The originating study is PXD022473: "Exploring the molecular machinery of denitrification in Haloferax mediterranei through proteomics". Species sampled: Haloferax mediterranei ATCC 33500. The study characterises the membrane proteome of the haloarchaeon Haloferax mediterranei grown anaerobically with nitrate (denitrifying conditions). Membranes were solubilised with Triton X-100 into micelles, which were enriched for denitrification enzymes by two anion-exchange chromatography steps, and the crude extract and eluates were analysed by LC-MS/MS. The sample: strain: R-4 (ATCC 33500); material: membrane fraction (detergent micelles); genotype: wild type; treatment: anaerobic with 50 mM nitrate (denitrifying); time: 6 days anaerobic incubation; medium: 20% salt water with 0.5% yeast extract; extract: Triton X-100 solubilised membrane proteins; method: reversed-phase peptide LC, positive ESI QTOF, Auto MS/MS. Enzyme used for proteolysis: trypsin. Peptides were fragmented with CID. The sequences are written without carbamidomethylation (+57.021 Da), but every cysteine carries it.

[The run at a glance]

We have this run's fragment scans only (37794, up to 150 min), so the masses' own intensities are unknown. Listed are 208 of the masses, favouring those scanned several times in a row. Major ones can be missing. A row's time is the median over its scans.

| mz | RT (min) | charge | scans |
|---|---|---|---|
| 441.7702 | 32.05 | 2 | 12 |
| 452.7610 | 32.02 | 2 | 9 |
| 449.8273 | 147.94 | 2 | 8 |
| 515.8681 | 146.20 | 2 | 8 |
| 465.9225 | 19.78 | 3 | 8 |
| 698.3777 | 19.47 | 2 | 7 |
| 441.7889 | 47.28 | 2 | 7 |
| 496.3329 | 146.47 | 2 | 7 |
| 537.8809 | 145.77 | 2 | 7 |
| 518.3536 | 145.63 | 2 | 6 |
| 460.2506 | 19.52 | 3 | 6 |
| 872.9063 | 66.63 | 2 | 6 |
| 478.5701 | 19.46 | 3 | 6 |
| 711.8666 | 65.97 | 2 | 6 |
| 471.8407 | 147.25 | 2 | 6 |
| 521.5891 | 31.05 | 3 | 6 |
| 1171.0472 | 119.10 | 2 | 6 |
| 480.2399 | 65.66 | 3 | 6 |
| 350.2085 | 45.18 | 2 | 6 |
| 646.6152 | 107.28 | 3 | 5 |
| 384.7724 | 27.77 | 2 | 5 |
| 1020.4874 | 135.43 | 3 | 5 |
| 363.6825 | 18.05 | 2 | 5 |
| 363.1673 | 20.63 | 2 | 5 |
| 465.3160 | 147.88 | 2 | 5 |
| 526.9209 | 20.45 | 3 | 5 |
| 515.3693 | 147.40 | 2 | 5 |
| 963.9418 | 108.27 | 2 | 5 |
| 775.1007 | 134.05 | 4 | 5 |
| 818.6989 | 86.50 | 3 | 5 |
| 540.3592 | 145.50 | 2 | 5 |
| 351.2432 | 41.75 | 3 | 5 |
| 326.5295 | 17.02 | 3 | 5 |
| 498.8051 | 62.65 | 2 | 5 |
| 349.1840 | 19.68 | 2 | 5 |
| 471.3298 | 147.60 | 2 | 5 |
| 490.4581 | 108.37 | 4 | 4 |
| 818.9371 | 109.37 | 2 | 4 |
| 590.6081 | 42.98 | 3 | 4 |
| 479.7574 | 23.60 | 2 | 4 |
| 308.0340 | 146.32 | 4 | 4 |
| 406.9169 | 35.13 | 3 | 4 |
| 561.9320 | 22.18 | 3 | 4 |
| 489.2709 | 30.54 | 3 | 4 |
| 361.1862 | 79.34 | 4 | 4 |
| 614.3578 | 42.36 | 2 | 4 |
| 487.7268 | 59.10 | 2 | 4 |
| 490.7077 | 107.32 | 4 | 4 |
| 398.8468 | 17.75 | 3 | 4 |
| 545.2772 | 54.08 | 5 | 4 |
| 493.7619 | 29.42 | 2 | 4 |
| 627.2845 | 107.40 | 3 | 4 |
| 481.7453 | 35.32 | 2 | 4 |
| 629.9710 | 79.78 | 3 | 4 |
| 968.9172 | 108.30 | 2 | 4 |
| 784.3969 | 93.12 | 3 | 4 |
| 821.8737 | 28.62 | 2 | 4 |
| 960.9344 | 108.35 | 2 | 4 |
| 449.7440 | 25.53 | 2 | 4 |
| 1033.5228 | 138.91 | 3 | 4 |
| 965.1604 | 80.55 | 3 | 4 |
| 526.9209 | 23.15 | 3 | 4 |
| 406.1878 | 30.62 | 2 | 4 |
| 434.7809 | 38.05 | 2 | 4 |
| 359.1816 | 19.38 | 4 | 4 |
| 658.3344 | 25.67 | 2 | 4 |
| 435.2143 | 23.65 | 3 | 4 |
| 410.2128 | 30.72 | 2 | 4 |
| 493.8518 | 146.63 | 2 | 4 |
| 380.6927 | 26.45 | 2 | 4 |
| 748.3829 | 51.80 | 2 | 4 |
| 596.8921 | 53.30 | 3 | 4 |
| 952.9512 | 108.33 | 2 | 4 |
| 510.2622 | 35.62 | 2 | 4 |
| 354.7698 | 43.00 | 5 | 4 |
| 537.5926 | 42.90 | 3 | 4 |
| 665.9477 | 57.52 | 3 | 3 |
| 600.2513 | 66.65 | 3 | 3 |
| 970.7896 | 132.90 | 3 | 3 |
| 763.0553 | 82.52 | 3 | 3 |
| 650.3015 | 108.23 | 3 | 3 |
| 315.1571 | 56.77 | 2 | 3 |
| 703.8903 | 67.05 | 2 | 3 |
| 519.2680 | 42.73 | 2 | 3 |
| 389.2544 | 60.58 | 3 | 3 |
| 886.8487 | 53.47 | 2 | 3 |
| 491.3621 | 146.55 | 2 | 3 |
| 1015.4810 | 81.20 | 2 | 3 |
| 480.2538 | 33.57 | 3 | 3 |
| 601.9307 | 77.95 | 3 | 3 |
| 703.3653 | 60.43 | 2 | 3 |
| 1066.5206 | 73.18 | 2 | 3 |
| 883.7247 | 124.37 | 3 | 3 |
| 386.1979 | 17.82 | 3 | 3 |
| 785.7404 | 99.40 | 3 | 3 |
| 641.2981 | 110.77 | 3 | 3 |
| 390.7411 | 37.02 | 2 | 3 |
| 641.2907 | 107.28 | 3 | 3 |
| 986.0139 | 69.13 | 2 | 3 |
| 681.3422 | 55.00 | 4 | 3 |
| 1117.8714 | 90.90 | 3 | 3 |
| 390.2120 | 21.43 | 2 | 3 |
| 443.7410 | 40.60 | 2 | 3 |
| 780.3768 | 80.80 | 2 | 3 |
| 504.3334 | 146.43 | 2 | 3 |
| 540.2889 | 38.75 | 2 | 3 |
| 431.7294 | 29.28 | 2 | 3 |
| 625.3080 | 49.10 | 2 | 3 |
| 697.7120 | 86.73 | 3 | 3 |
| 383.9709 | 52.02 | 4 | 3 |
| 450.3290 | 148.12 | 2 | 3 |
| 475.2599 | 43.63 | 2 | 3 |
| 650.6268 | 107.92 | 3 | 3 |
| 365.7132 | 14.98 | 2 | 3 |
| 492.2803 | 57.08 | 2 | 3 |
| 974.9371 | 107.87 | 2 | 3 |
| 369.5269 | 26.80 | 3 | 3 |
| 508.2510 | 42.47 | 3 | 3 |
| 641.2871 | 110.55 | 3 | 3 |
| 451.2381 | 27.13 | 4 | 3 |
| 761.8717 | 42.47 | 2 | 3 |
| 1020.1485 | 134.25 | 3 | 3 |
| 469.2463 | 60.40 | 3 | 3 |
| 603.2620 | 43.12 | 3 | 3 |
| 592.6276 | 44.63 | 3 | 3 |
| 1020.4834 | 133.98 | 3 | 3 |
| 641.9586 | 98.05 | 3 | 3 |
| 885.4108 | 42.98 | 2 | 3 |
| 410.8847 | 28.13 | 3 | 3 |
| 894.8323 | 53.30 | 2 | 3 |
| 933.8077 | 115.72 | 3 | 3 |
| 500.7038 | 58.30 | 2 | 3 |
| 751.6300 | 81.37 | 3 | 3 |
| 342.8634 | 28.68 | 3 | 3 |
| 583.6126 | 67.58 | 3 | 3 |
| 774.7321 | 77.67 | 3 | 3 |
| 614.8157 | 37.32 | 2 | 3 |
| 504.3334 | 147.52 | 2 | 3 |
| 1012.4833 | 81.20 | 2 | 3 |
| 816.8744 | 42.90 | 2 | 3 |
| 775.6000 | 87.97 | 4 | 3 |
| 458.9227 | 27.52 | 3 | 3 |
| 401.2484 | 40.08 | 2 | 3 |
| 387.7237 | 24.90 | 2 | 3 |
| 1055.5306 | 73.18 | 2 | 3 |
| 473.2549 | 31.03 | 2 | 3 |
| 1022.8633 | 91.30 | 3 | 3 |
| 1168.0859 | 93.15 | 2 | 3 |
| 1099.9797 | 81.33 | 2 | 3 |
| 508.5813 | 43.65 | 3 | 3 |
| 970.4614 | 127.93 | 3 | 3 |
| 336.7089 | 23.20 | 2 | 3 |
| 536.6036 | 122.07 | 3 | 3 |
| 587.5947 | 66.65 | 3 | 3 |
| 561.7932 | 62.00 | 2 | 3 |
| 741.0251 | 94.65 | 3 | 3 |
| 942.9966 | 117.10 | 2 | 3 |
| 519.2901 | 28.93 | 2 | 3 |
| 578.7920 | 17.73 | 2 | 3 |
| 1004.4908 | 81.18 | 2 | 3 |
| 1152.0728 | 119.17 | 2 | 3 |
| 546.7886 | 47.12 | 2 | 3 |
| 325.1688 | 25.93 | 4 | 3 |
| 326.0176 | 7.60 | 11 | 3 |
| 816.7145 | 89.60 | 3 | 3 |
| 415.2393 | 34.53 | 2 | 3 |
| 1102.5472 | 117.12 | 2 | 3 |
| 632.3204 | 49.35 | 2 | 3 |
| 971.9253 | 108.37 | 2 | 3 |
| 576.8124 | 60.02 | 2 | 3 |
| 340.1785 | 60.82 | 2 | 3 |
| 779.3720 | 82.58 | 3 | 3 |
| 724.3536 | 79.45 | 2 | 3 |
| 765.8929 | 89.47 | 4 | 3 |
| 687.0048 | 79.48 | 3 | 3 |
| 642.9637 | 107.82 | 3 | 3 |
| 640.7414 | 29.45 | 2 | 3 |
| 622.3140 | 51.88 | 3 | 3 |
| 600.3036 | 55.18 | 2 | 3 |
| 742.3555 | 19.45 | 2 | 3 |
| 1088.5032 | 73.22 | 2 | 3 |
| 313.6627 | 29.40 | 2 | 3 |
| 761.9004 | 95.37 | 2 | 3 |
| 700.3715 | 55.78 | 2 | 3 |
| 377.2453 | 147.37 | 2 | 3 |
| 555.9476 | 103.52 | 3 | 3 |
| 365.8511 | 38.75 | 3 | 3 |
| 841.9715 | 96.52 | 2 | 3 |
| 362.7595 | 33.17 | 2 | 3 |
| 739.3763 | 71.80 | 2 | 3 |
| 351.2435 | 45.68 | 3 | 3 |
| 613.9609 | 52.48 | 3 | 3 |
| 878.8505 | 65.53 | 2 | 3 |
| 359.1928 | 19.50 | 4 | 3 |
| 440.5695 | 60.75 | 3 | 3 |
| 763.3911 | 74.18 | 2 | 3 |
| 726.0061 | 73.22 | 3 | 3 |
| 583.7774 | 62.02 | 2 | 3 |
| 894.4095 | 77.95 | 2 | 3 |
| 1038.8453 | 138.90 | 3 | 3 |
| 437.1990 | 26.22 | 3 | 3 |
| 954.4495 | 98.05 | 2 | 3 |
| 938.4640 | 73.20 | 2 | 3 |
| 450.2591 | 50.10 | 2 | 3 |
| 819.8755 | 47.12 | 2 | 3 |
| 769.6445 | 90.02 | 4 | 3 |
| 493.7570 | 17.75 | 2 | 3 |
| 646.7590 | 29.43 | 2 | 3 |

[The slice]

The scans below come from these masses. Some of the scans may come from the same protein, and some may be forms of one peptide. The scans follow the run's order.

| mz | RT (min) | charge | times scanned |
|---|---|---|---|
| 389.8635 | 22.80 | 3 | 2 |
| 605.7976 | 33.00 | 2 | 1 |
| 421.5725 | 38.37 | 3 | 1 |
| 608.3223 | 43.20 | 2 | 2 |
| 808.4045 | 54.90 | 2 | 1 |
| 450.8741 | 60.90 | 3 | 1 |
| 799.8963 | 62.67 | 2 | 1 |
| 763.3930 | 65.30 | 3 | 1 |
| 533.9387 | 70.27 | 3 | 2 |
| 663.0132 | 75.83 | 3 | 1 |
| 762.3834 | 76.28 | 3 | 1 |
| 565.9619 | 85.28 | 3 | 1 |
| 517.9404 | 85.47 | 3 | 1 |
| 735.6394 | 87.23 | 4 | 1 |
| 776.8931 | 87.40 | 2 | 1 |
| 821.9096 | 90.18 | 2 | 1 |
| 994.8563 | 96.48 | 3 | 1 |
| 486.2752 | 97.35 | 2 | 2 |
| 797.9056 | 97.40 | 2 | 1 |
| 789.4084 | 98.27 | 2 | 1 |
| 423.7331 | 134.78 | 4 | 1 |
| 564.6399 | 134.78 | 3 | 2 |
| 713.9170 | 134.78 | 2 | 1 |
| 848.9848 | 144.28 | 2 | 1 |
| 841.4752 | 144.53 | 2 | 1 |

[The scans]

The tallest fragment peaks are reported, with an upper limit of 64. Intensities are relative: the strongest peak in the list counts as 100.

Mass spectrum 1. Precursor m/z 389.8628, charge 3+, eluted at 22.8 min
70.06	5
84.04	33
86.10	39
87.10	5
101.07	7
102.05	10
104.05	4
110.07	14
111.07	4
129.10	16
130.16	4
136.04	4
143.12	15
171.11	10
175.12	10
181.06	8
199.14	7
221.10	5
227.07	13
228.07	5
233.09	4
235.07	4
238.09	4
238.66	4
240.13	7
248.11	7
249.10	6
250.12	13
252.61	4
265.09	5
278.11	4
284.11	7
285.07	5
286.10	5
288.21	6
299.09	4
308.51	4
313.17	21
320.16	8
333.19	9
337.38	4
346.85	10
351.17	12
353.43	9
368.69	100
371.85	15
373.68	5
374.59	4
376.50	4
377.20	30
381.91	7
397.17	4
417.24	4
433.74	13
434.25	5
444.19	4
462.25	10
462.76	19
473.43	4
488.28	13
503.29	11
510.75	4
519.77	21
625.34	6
Candidate: EDGIQHAEIR (confidence 99%)
Fragment ions: [(84.04, "imm(E-H2O)"), (86.10, "imm(L/I)"), (87.10, "imm(L/I) M+1"), (101.07, "imm(Q)"), (102.05, "a1"), (110.07, "imm(H)"), (143.12, "int GI-CO"), (171.11, "int GI"), (175.12, "y1"), (227.07, "b2-H2O"), (288.21, "y2"), (308.51, "y8+++"), (313.17, "y5++"), (346.85, "y9+++"), (368.69, "y6-NH3++"), (377.20, "y6++"), (397.17, "b4-H2O"), (417.24, "y3"), (433.74, "y7++"), (462.25, "y8++"), (488.28, "y4"), (519.77, "y9++"), (625.34, "y5")]

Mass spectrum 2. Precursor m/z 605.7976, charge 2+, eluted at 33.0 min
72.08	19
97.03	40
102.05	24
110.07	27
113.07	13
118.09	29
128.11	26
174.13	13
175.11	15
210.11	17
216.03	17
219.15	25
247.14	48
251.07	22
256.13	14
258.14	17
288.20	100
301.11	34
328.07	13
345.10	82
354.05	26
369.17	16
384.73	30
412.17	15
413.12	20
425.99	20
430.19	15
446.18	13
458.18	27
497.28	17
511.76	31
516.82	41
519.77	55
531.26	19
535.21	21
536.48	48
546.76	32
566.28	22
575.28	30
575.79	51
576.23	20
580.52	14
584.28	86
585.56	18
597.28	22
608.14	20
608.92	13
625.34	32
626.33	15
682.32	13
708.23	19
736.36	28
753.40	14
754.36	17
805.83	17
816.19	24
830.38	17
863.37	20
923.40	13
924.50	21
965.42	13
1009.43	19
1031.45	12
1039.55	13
Relative to scan 1, this peptide measures about 43.01 Da heavier. Recurring here: scan 1's y2, y5 and y9++.
Candidate: [Carbamyl]-EDGIQHAEIR (confidence 90%)
Fragment ions: [(110.07, "imm(H)"), (288.20, "y2"), (345.10, "b3"), (430.19, "a4"), (458.18, "b4"), (519.77, "y9++"), (597.28, "precursor-NH3++"), (625.34, "y5"), (736.36, "y6-NH3"), (753.40, "y6"), (923.40, "b8")]

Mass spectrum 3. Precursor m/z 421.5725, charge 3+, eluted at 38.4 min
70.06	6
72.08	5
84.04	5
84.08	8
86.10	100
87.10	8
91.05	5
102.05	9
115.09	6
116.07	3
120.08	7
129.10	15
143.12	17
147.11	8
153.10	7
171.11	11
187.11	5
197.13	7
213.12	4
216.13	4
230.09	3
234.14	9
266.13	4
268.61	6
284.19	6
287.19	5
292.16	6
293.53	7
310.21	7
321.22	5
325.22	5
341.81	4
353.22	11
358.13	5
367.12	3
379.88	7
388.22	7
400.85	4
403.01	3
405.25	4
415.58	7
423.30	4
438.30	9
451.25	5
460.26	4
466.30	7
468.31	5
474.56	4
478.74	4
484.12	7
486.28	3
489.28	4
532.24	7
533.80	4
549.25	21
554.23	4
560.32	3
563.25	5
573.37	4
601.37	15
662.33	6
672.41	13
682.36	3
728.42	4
Candidate: YKPVILEGESK (confidence 99%)
Fragment ions: [(70.06, "imm(P)"), (72.08, "imm(V)"), (84.04, "imm(E-H2O)"), (84.08, "imm(K-NH3)"), (86.10, "imm(L/I)"), (87.10, "imm(L/I) M+1"), (102.05, "imm(E)"), (147.11, "y1"), (197.13, "int PV"), (216.13, "y2-H2O"), (234.14, "y2"), (266.13, "y5-H2O++"), (292.16, "b2"), (310.21, "int PVI"), (325.22, "int KPV"), (388.22, "y7++"), (415.58, "precursor-H2O+++"), (486.28, "y9++"), (549.25, "y5"), (573.37, "a5"), (601.37, "b5"), (662.33, "y6")]

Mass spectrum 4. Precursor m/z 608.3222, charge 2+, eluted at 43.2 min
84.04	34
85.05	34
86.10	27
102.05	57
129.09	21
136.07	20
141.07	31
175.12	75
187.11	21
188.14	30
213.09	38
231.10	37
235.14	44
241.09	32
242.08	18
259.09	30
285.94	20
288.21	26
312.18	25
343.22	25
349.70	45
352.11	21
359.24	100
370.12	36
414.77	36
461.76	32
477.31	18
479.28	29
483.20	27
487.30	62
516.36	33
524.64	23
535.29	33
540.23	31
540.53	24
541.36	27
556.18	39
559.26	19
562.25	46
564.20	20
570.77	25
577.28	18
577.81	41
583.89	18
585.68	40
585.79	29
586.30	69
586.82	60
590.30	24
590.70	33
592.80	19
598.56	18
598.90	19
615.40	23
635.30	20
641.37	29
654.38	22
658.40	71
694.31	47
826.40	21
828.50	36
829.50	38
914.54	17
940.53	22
Candidate: EEEGLK[Carbamyl]QALR (confidence 90%)
Fragment ions: [(86.10, "imm(L/I)"), (102.05, "a1"), (175.12, "y1"), (231.10, "a2"), (288.21, "y2"), (359.24, "y3"), (370.12, "b3-H2O"), (479.28, "y8++"), (487.30, "y4"), (535.29, "y9-NH3++"), (540.23, "b5-H2O"), (641.37, "y5-NH3"), (658.40, "y5"), (828.50, "y7"), (829.50, "y7 M+1"), (940.53, "y8-NH3")]

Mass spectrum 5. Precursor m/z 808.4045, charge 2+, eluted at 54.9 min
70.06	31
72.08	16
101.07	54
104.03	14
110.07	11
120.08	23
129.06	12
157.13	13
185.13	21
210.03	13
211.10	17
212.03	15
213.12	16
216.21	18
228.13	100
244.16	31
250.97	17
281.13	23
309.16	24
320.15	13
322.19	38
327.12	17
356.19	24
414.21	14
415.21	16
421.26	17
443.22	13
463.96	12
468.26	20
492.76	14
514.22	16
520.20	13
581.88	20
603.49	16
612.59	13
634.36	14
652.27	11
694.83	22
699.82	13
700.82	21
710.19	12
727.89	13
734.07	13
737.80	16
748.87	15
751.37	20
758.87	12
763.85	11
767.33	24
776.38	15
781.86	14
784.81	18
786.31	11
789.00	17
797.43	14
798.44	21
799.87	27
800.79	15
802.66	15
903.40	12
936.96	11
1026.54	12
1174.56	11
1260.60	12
Candidate: VQQSM[Oxidation]TQYVNVFR (confidence 99%)
Fragment ions: [(72.08, "imm(V)"), (101.07, "imm(Q)"), (120.08, "imm(F)"), (228.13, "b2"), (322.19, "y2"), (356.19, "b3"), (421.26, "y3"), (443.22, "b4"), (634.36, "y5"), (694.83, "y11++"), (758.87, "y12++"), (797.43, "y6"), (1026.54, "y8"), (1260.60, "y10")]

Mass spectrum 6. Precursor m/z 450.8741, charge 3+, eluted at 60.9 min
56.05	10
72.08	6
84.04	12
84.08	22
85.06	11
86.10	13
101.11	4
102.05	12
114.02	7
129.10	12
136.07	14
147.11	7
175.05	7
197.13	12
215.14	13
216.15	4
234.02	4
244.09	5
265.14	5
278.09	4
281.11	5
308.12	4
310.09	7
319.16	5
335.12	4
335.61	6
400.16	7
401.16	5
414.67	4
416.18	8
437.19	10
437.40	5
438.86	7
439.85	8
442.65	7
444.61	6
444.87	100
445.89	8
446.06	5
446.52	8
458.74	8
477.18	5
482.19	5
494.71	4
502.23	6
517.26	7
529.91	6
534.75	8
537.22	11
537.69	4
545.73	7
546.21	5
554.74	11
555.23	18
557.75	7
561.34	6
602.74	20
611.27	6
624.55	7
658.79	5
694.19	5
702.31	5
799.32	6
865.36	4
Candidate: not identified

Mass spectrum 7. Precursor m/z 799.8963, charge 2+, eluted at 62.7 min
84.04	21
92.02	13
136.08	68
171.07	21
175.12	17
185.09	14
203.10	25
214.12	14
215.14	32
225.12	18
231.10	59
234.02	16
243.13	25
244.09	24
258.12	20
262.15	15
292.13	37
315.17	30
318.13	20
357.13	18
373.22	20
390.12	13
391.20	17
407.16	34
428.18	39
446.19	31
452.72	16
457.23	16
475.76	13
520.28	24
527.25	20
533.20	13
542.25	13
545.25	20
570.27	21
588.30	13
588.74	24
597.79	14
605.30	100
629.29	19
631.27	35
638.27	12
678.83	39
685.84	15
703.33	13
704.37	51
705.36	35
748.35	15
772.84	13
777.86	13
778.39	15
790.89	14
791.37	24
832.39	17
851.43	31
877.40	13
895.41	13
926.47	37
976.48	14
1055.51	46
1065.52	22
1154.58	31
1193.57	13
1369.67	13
Candidate: ELYQDVFVGDK[Carbamyl]SR (confidence 80%)
Fragment ions: [(136.08, "imm(Y)"), (175.12, "y1"), (215.14, "a2"), (225.12, "b2-H2O"), (243.13, "b2"), (262.15, "y2"), (407.16, "int YQD"), (475.76, "y8++"), (588.30, "y10-H2O++"), (605.30, "y5"), (631.27, "b5-H2O"), (678.83, "y11++"), (704.37, "y6"), (748.35, "b6"), (790.89, "precursor-H2O++"), (791.37, "precursor-NH3++"), (851.43, "y7"), (877.40, "b7-H2O"), (895.41, "b7"), (976.48, "b8-H2O"), (1065.52, "y9"), (1193.57, "y10")]

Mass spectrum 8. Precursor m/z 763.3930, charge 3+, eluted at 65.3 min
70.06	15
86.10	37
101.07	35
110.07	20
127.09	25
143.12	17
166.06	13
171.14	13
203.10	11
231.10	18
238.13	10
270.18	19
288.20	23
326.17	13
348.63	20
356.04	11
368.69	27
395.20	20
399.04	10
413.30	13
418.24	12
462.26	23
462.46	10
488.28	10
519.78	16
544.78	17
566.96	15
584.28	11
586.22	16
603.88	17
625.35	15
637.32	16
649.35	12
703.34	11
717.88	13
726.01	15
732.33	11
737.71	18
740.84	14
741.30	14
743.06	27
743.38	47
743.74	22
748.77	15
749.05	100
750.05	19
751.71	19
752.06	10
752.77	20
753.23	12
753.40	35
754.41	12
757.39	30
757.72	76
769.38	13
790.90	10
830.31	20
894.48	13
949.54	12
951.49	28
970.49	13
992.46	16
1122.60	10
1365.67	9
Compared with scan 2, the neutral mass is about 1077.58 Da heavier. The peaks in common include that scan's y2, y5, y6 and y9++.
Candidate: ETINHLLEK[Carbamyl]EDGIQHAEIR (confidence 80%)
Fragment ions: [(86.10, "imm(L/I)"), (101.07, "imm(Q)"), (110.07, "imm(H)"), (231.10, "b2"), (288.20, "y2"), (326.17, "b3-H2O"), (368.69, "y6-NH3++"), (462.26, "y8++"), (488.28, "y4"), (519.78, "y9++"), (584.28, "y10++"), (625.35, "y5"), (703.34, "b12-NH3++"), (753.40, "y6"), (757.39, "precursor-H2O+++"), (757.72, "precursor-NH3+++"), (790.90, "y13++"), (992.46, "b17-NH3++"), (1365.67, "b11")]

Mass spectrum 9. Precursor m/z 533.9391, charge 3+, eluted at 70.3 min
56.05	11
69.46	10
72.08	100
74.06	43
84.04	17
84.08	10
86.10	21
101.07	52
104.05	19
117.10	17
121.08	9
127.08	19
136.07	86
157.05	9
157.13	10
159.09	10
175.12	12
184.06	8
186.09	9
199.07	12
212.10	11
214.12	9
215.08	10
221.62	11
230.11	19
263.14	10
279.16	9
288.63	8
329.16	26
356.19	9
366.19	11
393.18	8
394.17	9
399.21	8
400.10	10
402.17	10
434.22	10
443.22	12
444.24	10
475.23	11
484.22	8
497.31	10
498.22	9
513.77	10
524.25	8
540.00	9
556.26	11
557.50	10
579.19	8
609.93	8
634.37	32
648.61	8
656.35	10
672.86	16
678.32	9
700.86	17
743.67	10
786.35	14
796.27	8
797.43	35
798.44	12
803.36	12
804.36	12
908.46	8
Against scan 5, the neutral mass is about 16.00 Da lighter. Shared peaks include scan 5's b3, b4, y5 and y6.
Candidate: VQQSMTQYVNVFR (confidence 99%)
Fragment ions: [(72.08, "imm(V)"), (74.06, "imm(T)"), (104.05, "imm(M)"), (136.07, "imm(Y)"), (175.12, "y1"), (356.19, "b3"), (393.18, "int TQY"), (399.21, "y6++"), (443.22, "b4"), (513.77, "y8++"), (556.26, "b5-H2O"), (634.37, "y5"), (678.32, "y11-NH3++"), (786.35, "b7-NH3"), (797.43, "y6"), (803.36, "b7"), (908.46, "y7-NH3")]

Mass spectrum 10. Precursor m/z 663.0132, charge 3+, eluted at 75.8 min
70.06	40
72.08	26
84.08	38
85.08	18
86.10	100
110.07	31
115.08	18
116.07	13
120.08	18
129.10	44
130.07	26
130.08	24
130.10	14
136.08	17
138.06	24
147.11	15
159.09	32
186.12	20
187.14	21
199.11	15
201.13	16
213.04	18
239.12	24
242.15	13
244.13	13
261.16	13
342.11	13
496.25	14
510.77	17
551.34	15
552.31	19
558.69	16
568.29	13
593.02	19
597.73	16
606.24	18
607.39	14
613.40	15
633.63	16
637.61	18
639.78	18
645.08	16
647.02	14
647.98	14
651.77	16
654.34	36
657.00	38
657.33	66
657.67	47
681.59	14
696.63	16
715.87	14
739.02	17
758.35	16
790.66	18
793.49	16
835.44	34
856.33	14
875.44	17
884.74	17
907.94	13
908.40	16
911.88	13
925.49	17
Candidate: HTLLSWNDGKPELWYK (confidence 95%)
Fragment ions: [(70.06, "imm(P)"), (84.08, "imm(K-NH3)"), (86.10, "imm(L/I)"), (110.07, "imm(H)"), (129.10, "y1-H2O"), (130.08, "y1-NH3"), (136.08, "imm(Y)"), (147.11, "y1"), (159.09, "imm(W)"), (239.12, "b2"), (496.25, "y3"), (510.77, "y8++"), (552.31, "b5"), (568.29, "y9++"), (657.00, "precursor-H2O+++"), (657.33, "precursor-NH3+++"), (835.44, "y6"), (925.49, "y15++")]

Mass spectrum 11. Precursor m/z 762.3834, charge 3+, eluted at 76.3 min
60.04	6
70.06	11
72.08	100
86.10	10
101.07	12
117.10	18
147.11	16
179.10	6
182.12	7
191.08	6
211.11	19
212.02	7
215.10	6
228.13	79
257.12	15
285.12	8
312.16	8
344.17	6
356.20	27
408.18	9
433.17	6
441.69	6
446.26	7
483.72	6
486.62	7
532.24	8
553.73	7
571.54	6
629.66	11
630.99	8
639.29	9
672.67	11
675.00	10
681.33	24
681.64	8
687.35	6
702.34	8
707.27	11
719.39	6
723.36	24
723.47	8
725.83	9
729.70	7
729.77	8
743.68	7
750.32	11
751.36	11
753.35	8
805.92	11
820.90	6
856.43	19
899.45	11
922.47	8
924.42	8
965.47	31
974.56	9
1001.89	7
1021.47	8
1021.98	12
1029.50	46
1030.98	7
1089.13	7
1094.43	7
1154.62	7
Relative to scan 5, the neutral mass is about 669.33 Da heavier. Shared peaks include that scan's b2 and b3. Moved by the same mass, divided by the ion's charge: scan 5's y11++ to 1029.50 (y17++ here).
Candidate: VQQSMTQYVNVFREEEGLK (confidence 90%)
Fragment ions: [(60.04, "imm(S)"), (72.08, "imm(V)"), (86.10, "imm(L/I)"), (211.11, "b2-NH3"), (228.13, "b2"), (344.17, "y6-NH3++"), (356.20, "b3"), (446.26, "y4"), (805.92, "y13++"), (856.43, "y14++"), (965.47, "y16++"), (1029.50, "y17++")]

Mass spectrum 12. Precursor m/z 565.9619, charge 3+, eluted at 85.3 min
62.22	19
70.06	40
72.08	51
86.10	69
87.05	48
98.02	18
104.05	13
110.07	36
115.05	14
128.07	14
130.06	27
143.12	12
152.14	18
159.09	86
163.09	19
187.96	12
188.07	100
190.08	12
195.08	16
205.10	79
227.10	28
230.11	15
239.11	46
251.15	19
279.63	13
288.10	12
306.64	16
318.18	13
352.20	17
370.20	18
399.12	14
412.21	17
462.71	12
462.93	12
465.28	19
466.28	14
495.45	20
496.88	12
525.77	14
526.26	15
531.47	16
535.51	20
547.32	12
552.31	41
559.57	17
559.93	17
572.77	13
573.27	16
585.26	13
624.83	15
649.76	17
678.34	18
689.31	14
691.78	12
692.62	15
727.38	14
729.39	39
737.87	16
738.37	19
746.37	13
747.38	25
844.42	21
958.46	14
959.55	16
Compared with scan 10, the neutral mass is about 291.15 Da lighter. Recurring here: that scan's b2 and b5. Shifted by that mass: scan 10's y3 to 205.10 (y1 here).
Candidate: HTLLSWNDGKPELW (confidence 90%)
Fragment ions: [(70.06, "imm(P)"), (86.10, "imm(L/I)"), (87.05, "imm(N)"), (110.07, "imm(H)"), (159.09, "imm(W)"), (205.10, "y1"), (239.11, "b2"), (318.18, "y2"), (352.20, "b3"), (465.28, "b4"), (526.26, "y4-H2O"), (552.31, "b5"), (572.77, "y9++"), (573.27, "y9++ M+1"), (729.39, "y6"), (737.87, "b13-NH3++"), (746.37, "b13++"), (844.42, "y7"), (958.46, "y8")]

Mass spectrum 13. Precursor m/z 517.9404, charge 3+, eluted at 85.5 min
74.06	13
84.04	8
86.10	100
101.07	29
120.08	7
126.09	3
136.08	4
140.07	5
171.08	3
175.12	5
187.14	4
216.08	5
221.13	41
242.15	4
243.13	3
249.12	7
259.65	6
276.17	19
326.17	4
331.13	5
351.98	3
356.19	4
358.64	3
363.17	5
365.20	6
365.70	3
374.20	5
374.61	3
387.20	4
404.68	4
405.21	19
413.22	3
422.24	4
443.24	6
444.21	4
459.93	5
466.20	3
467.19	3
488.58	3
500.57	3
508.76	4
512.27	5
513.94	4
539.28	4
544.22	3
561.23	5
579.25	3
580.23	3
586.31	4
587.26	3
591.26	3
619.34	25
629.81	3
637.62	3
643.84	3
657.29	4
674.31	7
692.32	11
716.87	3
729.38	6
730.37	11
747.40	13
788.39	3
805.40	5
Candidate: TFNTDLLQTLETR (confidence 99%)
Fragment ions: [(74.06, "a1"), (86.10, "imm(L/I)"), (101.07, "imm(Q)"), (120.08, "imm(F)"), (175.12, "y1"), (221.13, "a2"), (243.13, "int LE"), (249.12, "b2"), (259.65, "y4++"), (276.17, "y2"), (331.13, "int NTD"), (363.17, "b3"), (365.20, "y6-H2O++"), (374.20, "y6++"), (387.20, "y3-H2O"), (405.21, "y3"), (512.27, "precursor-NH3+++"), (561.23, "b5-H2O"), (579.25, "b5"), (619.34, "y5"), (643.84, "y11-NH3++"), (674.31, "b6-H2O"), (692.32, "b6"), (716.87, "y12-H2O++"), (729.38, "y6-H2O"), (730.37, "y6-NH3"), (747.40, "y6"), (788.39, "b7-NH3"), (805.40, "b7")]

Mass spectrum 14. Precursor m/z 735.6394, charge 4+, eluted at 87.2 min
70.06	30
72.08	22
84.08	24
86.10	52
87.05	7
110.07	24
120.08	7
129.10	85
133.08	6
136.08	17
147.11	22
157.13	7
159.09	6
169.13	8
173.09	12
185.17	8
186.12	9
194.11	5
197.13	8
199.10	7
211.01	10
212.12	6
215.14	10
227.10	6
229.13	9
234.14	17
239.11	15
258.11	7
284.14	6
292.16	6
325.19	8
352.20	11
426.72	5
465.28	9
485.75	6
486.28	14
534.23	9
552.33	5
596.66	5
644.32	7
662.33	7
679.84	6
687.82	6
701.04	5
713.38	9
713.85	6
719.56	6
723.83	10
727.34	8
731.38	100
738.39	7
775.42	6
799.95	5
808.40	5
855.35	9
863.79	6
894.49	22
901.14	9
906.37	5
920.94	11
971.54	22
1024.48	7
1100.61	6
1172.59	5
Relative to scan 12, the neutral mass is about 1243.66 Da heavier. The peaks in common include scan 12's b2, b3 and b4.
Candidate: HTLLSWNDGKPELWYKPVILEGESK (confidence 99%)
Fragment ions: [(70.06, "imm(P)"), (72.08, "imm(V)"), (84.08, "imm(K-NH3)"), (86.10, "imm(L/I)"), (87.05, "imm(N)"), (110.07, "imm(H)"), (129.10, "y1-H2O"), (136.08, "imm(Y)"), (147.11, "y1"), (173.09, "y3-H2O++"), (186.12, "int GK"), (234.14, "y2"), (239.11, "b2"), (292.16, "int YK"), (352.20, "b3"), (426.72, "b7++"), (465.28, "b4"), (486.28, "y9++"), (596.66, "y15+++"), (644.32, "y6-H2O"), (662.33, "y6"), (731.38, "precursor-NH3++++"), (738.39, "b6"), (775.42, "y7"), (894.49, "y15++"), (901.14, "y23+++"), (920.94, "b15++"), (971.54, "y9"), (1024.48, "b9")]

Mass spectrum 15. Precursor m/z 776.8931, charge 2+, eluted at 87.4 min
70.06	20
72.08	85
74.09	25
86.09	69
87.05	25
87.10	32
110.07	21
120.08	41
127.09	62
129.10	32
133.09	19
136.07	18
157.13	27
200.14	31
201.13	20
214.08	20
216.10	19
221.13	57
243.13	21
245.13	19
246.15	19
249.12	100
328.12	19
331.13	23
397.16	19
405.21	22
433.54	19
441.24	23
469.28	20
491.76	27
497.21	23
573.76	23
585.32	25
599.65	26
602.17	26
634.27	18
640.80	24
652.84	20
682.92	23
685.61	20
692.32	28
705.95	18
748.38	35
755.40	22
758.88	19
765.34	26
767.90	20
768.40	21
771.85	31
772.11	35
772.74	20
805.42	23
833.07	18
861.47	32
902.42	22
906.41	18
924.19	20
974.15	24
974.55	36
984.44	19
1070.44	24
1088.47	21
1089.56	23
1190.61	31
Relative to scan 13, the neutral mass is about 0.97 Da heavier. Recurring here: scan 13's b2, b6 and y3. Moved by the same mass: scan 13's y6 to 748.38.
Candidate: TFNTDLLQ[Deamidated]TLETR (confidence 95%)
Fragment ions: [(86.09, "imm(L/I)"), (120.08, "imm(F)"), (221.13, "a2"), (249.12, "b2"), (331.13, "int NTD"), (405.21, "y3"), (652.84, "y11++"), (692.32, "b6"), (748.38, "y6"), (767.90, "precursor-H2O++"), (768.40, "precursor-H2O++ M+1"), (805.42, "b7"), (861.47, "y7"), (974.55, "y8"), (1089.56, "y9"), (1190.61, "y10")]

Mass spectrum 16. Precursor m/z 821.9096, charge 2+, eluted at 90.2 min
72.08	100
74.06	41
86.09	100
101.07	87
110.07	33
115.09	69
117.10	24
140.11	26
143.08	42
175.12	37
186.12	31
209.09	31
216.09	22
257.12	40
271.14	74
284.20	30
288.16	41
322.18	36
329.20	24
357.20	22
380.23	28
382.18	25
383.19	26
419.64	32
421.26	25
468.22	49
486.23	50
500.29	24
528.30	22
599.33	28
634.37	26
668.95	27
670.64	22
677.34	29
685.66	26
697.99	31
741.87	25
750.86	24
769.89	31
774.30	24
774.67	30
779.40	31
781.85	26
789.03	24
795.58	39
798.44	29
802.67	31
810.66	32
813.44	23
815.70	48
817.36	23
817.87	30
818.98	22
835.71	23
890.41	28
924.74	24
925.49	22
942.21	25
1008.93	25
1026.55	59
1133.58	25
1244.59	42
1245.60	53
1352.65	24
Relative to scan 9, this peptide measures about 43.01 Da heavier. Shared peaks include that scan's y1 and y5. Shifted by that mass: that scan's b4 to 486.23.
Candidate: [Carbamyl]-VQQSMTQYVNVFR (confidence 90%)
Fragment ions: [(72.08, "imm(V)"), (74.06, "imm(T)"), (101.07, "imm(Q)"), (115.09, "a1"), (143.08, "b1"), (175.12, "y1"), (271.14, "b2"), (322.18, "y2"), (382.18, "b3-NH3"), (421.26, "y3"), (468.22, "b4-H2O"), (486.23, "b4"), (634.37, "y5"), (741.87, "y12-H2O++"), (750.86, "y12++"), (925.49, "y7"), (1026.55, "y8"), (1244.59, "y10"), (1245.60, "y10 M+1")]

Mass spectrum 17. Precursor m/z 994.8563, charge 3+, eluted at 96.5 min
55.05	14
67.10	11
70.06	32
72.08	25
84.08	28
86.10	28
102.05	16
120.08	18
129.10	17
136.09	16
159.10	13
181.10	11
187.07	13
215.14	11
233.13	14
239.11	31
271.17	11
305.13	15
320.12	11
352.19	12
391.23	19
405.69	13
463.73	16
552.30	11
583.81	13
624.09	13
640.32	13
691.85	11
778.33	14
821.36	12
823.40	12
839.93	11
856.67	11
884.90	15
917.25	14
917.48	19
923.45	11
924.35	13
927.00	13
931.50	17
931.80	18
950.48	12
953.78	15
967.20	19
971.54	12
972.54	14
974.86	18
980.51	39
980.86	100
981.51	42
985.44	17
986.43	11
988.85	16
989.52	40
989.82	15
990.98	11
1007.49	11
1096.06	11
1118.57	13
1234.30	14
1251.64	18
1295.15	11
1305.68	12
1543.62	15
Candidate: none found

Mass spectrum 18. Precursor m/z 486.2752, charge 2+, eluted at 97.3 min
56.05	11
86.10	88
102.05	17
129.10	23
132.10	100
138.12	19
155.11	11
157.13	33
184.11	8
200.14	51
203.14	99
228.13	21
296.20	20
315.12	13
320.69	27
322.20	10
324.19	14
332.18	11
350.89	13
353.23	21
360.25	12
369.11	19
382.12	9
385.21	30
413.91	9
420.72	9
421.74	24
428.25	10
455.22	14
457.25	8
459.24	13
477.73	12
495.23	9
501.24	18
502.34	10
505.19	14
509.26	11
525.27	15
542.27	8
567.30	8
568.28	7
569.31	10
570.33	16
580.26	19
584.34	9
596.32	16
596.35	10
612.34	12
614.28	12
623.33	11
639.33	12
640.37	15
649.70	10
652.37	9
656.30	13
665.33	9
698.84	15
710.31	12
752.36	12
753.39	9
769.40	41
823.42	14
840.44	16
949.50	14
Candidate: NILDIAEAI (confidence 95%)
Fragment ions: [(86.10, "imm(L/I)"), (102.05, "imm(E)"), (132.10, "y1"), (200.14, "a2"), (203.14, "y2"), (228.13, "b2"), (324.19, "b3-NH3"), (332.18, "y3"), (385.21, "y4-H2O"), (640.37, "b6"), (769.40, "b7"), (823.42, "b8-NH3"), (840.44, "b8")]

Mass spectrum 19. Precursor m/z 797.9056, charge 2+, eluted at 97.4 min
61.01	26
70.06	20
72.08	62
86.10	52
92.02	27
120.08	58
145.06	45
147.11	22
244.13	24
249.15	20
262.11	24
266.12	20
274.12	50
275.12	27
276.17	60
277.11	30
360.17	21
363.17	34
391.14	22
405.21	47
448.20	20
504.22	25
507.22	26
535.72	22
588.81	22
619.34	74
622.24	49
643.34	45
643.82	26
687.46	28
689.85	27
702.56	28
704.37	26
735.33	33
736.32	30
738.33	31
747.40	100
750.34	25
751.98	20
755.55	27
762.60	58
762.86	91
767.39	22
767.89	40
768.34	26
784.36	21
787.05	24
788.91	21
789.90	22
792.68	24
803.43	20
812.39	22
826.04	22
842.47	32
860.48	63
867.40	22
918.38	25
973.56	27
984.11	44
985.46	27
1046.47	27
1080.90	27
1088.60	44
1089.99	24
Against scan 13, the neutral mass is about 43.00 Da heavier. The peaks in common include that scan's y2, y3, y5 and y6. Shifted by that mass: scan 13's b5 to 622.24, b6 to 735.33.
Candidate: [Carbamyl]-TFNTDLLQTLETR (confidence 90%)
Fragment ions: [(86.10, "imm(L/I)"), (120.08, "imm(F)"), (145.06, "b1"), (274.12, "b2-H2O"), (276.17, "y2"), (405.21, "y3"), (507.22, "b4"), (619.34, "y5"), (622.24, "b5"), (643.34, "y11-H2O++"), (735.33, "b6"), (747.40, "y6"), (788.91, "precursor-H2O++"), (842.47, "y7-H2O"), (860.48, "y7"), (973.56, "y8"), (1088.60, "y9")]

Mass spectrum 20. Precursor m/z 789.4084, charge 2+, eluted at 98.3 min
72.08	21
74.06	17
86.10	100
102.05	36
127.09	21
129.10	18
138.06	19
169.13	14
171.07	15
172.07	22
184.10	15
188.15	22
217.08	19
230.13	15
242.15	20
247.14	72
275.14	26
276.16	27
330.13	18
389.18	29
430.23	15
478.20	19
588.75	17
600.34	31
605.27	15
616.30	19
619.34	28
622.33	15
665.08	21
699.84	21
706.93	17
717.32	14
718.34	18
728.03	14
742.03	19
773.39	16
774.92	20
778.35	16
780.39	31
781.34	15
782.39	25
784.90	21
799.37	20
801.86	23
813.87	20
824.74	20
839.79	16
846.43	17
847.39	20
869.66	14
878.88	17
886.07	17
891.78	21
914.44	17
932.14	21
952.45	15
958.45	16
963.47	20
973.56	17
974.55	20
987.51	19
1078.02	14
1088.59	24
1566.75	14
Compared with scan 13, the neutral mass is about 26.00 Da heavier. Shared peaks include scan 13's y2 and y5. Shifted by that mass: scan 13's b3 to 389.18, b5 to 605.27.
Candidate: [Delta:H(2)C(2)]-TFNTDLLQTLETR (confidence 85%)
Fragment ions: [(74.06, "imm(T)"), (86.10, "imm(L/I)"), (102.05, "imm(E)"), (247.14, "a2"), (275.14, "b2"), (276.16, "y2"), (389.18, "b3"), (478.20, "int FNTD"), (605.27, "b5"), (619.34, "y5"), (718.34, "b6"), (780.39, "precursor-H2O++"), (973.56, "y8"), (1088.59, "y9")]

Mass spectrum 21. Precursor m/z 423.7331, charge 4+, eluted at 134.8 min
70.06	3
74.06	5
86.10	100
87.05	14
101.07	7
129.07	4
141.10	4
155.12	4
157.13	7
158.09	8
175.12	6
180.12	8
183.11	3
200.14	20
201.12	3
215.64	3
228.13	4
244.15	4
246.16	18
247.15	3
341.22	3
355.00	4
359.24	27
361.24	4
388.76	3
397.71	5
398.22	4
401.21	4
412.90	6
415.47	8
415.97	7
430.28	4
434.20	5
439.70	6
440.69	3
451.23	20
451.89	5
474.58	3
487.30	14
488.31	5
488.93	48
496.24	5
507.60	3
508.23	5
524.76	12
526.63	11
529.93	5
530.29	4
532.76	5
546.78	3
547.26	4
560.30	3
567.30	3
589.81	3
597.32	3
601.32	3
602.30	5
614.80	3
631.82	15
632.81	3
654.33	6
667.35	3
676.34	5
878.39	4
Candidate: NILDIAEAITLGALAR with a potassium ion in place of a proton (+37.956 Da); the site is not settled (confidence 90%)
Fragment ions: [(74.06, "imm(T)"), (86.10, "imm(L/I)"), (87.05, "a1"), (101.07, "int GA-CO"), (129.07, "int GA"), (158.09, "y1-NH3"), (175.12, "y1"), (180.12, "y3++"), (200.14, "a2"), (215.64, "y4++"), (228.13, "b2"), (244.15, "y5++"), (246.16, "y2"), (341.22, "b3"), (359.24, "y3"), (430.28, "y4"), (487.30, "y5"), (667.35, "y13-H2O++"), (676.34, "y13++"), (878.39, "b8")]

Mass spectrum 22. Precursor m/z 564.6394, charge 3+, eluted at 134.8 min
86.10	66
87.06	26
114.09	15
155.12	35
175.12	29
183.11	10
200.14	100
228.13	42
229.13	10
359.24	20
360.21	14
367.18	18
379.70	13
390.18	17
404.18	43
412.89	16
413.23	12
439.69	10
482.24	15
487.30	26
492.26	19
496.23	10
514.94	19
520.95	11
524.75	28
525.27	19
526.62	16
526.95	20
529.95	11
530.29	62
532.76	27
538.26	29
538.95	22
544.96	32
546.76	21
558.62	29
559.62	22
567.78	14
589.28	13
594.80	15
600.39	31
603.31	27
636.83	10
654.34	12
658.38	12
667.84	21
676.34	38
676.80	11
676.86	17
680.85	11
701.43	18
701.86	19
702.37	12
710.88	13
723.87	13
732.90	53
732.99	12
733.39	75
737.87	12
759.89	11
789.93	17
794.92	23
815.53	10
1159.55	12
Candidate: NILDIAEAITLGALAR and a calcium ion in place of two protons (+37.947 Da), position not fixed by the fragments (confidence 40%)
Fragment ions: [(86.10, "imm(L/I)"), (87.06, "a1"), (175.12, "y1"), (200.14, "a2"), (228.13, "b2"), (229.13, "y2-NH3"), (359.24, "y3"), (487.30, "y5"), (558.62, "precursor-H2O+++"), (600.39, "y6"), (667.84, "y13-NH3++"), (676.34, "y13++"), (701.43, "y7"), (723.87, "y14-H2O++"), (732.90, "y14++")]

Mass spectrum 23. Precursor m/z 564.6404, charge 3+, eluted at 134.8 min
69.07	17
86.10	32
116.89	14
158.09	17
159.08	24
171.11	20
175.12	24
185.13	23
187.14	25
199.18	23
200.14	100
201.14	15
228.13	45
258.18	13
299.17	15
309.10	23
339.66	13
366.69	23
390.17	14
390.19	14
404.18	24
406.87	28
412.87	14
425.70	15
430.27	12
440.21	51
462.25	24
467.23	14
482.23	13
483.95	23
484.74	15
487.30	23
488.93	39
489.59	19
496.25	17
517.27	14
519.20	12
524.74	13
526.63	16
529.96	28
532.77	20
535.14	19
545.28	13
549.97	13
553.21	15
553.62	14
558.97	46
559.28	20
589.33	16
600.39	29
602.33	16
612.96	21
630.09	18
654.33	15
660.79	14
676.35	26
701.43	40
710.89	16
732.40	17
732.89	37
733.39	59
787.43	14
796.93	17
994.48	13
Candidate: NILDIAEAITLGALAR and a calcium ion in place of two protons (+37.947 Da), position not fixed by the fragments (confidence 40%)
Fragment ions: [(86.10, "imm(L/I)"), (158.09, "y1-NH3"), (175.12, "y1"), (200.14, "a2"), (228.13, "b2"), (430.27, "y4"), (487.30, "y5"), (558.97, "precursor-NH3+++"), (600.39, "y6"), (676.35, "y13++"), (701.43, "y7"), (732.89, "y14++"), (733.39, "y14++ M+1")]

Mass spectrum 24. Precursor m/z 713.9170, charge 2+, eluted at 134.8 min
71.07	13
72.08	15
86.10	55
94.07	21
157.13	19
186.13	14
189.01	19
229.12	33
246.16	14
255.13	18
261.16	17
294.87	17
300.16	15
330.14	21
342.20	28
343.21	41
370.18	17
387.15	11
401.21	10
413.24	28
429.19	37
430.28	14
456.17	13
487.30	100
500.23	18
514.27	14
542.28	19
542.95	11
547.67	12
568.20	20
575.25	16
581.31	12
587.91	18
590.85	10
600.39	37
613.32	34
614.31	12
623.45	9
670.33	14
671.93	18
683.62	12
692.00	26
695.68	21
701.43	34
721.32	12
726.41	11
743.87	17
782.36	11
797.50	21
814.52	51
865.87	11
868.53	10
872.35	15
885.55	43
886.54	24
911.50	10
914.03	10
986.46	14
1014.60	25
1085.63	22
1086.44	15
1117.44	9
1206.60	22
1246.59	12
Compared with scan 21, the neutral mass is about 265.08 Da lighter. The peaks in common include scan 21's y2, y4 and y5. Moved by the same mass: scan 21's b8 to 613.32 (b6 here).
Candidate: LDIAEAITLGALAR (confidence 99%)
Fragment ions: [(86.10, "imm(L/I)"), (229.12, "b2"), (246.16, "y2"), (300.16, "int DIA"), (342.20, "b3"), (413.24, "b4"), (430.28, "y4"), (487.30, "y5"), (542.28, "b5"), (590.85, "y12-H2O++"), (600.39, "y6"), (613.32, "b6"), (701.43, "y7"), (726.41, "b7"), (797.50, "y8-NH3"), (814.52, "y8"), (868.53, "y9-NH3"), (885.55, "y9"), (1014.60, "y10"), (1085.63, "y11")]

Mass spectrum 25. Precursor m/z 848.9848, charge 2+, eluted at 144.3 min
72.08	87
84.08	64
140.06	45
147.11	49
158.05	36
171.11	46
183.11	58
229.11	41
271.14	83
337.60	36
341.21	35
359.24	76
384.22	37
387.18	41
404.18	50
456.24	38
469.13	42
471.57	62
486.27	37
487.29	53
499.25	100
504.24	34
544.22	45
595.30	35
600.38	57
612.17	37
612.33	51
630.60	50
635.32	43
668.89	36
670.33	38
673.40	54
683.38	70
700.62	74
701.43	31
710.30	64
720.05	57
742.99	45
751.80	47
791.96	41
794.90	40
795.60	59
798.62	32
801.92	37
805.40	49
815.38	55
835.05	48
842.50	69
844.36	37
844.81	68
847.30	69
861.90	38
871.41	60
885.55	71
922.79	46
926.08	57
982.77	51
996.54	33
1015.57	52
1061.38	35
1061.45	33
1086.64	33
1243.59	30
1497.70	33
Against scan 24, the neutral mass is about 270.14 Da heavier. Shared peaks include that scan's y5, y6, y7 and y9. Shifted by that mass: scan 24's b2 to 499.25 (b4 here), b3 to 612.33 (b5 here), b4 to 683.38 (b6 here), b7 to 996.54 (b9 here).
Candidate: [Carbamyl]-NILDIAEAITLGALAR (confidence 90%)
Fragment ions: [(271.14, "b2"), (359.24, "y3"), (384.22, "b3"), (487.29, "y5"), (499.25, "b4"), (595.30, "b5-NH3"), (600.38, "y6"), (612.33, "b5"), (683.38, "b6"), (701.43, "y7"), (885.55, "y9"), (996.54, "b9")]

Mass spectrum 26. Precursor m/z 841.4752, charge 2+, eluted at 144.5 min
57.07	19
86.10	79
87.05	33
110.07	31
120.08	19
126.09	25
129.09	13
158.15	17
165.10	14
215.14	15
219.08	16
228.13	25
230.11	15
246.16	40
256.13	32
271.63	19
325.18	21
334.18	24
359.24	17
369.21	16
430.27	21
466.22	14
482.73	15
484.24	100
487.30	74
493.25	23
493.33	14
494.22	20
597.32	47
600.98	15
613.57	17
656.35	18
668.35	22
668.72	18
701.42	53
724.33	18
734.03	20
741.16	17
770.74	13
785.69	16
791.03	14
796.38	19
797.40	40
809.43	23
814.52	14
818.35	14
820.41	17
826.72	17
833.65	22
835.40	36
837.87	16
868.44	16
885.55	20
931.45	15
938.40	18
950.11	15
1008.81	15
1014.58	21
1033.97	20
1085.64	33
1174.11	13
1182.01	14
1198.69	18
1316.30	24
Compared with scan 21, the neutral mass is about 9.97 Da lighter. Recurring here: that scan's y2, y3 and y5. Shifted by that mass: scan 21's b8 to 868.44.
Candidate: [Formyl]-NILDIAEAITLGALAR (confidence 90%)
Fragment ions: [(86.10, "imm(L/I)"), (228.13, "a2"), (246.16, "y2"), (256.13, "b2"), (359.24, "y3"), (369.21, "b3"), (466.22, "b4-H2O"), (484.24, "b4"), (487.30, "y5"), (597.32, "b5"), (701.42, "y7"), (797.40, "b7"), (814.52, "y8"), (868.44, "b8"), (885.55, "y9"), (1014.58, "y10"), (1085.64, "y11"), (1198.69, "y12")]

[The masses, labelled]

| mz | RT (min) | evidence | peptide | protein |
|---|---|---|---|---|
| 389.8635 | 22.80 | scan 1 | EDGIQHAEIR | sdhA |
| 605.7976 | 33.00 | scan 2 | [Carbamyl]-EDGIQHAEIR | sdhA |
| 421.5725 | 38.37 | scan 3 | YKPVILEGESK | sdhA |
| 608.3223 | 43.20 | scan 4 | EEEGLK[Carbamyl]QALR | sdhA |
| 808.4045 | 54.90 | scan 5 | VQQSM[Oxidation]TQYVNVFR | sdhA |
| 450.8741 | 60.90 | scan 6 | no label | - |
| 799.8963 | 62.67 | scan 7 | ELYQDVFVGDK[Carbamyl]SR (uncertain) | sdhA, if the peptide is right |
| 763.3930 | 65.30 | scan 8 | ETINHLLEK[Carbamyl]EDGIQHAEIR (uncertain) | sdhA, if the peptide is right |
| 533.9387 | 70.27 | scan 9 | VQQSMTQYVNVFR | sdhA |
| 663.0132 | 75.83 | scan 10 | HTLLSWNDGKPELWYK | sdhA |
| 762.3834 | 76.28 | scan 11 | VQQSMTQYVNVFREEEGLK | sdhA |
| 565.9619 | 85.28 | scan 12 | HTLLSWNDGKPELW | sdhA |
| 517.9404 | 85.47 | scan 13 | TFNTDLLQTLETR | sdhA |
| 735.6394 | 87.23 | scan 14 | HTLLSWNDGKPELWYKPVILEGESK | sdhA |
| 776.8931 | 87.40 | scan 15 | TFNTDLLQ[Deamidated]TLETR | sdhA |
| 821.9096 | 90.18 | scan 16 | [Carbamyl]-VQQSMTQYVNVFR | sdhA |
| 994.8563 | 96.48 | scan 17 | no label | - |
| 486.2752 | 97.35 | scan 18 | NILDIAEAI | sdhA |
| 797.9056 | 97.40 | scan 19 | [Carbamyl]-TFNTDLLQTLETR | sdhA |
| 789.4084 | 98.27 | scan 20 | [Delta:H(2)C(2)]-TFNTDLLQTLETR | sdhA |
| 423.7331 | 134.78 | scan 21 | NILDIAEAITLGALAR with a potassium ion in place of a proton (+37.956 Da); the site is not settled | sdhA |
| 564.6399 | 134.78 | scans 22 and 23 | NILDIAEAITLGALAR with a calcium ion in place of two protons (+37.947 Da); the site is not settled (only a guess) | sdhA, if the peptide is right |
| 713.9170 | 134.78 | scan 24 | LDIAEAITLGALAR | sdhA |
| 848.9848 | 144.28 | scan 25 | [Carbamyl]-NILDIAEAITLGALAR | sdhA |
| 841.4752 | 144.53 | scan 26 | [Formyl]-NILDIAEAITLGALAR | sdhA |

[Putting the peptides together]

- Scans 1, 2, 3, 4, 5, 9, 10, 11, 12, 13, 14, 15, 16, 18, 19, 20, 21, 24, 25 and 26: 12 peptides of succinate dehydrogenase (sdhA, I3R8D5). These scans cover residues 477-486, 489-511, 531-559 and 582-606 of its 615 residues. Scans 7, 8, 22 and 23 may belong here too.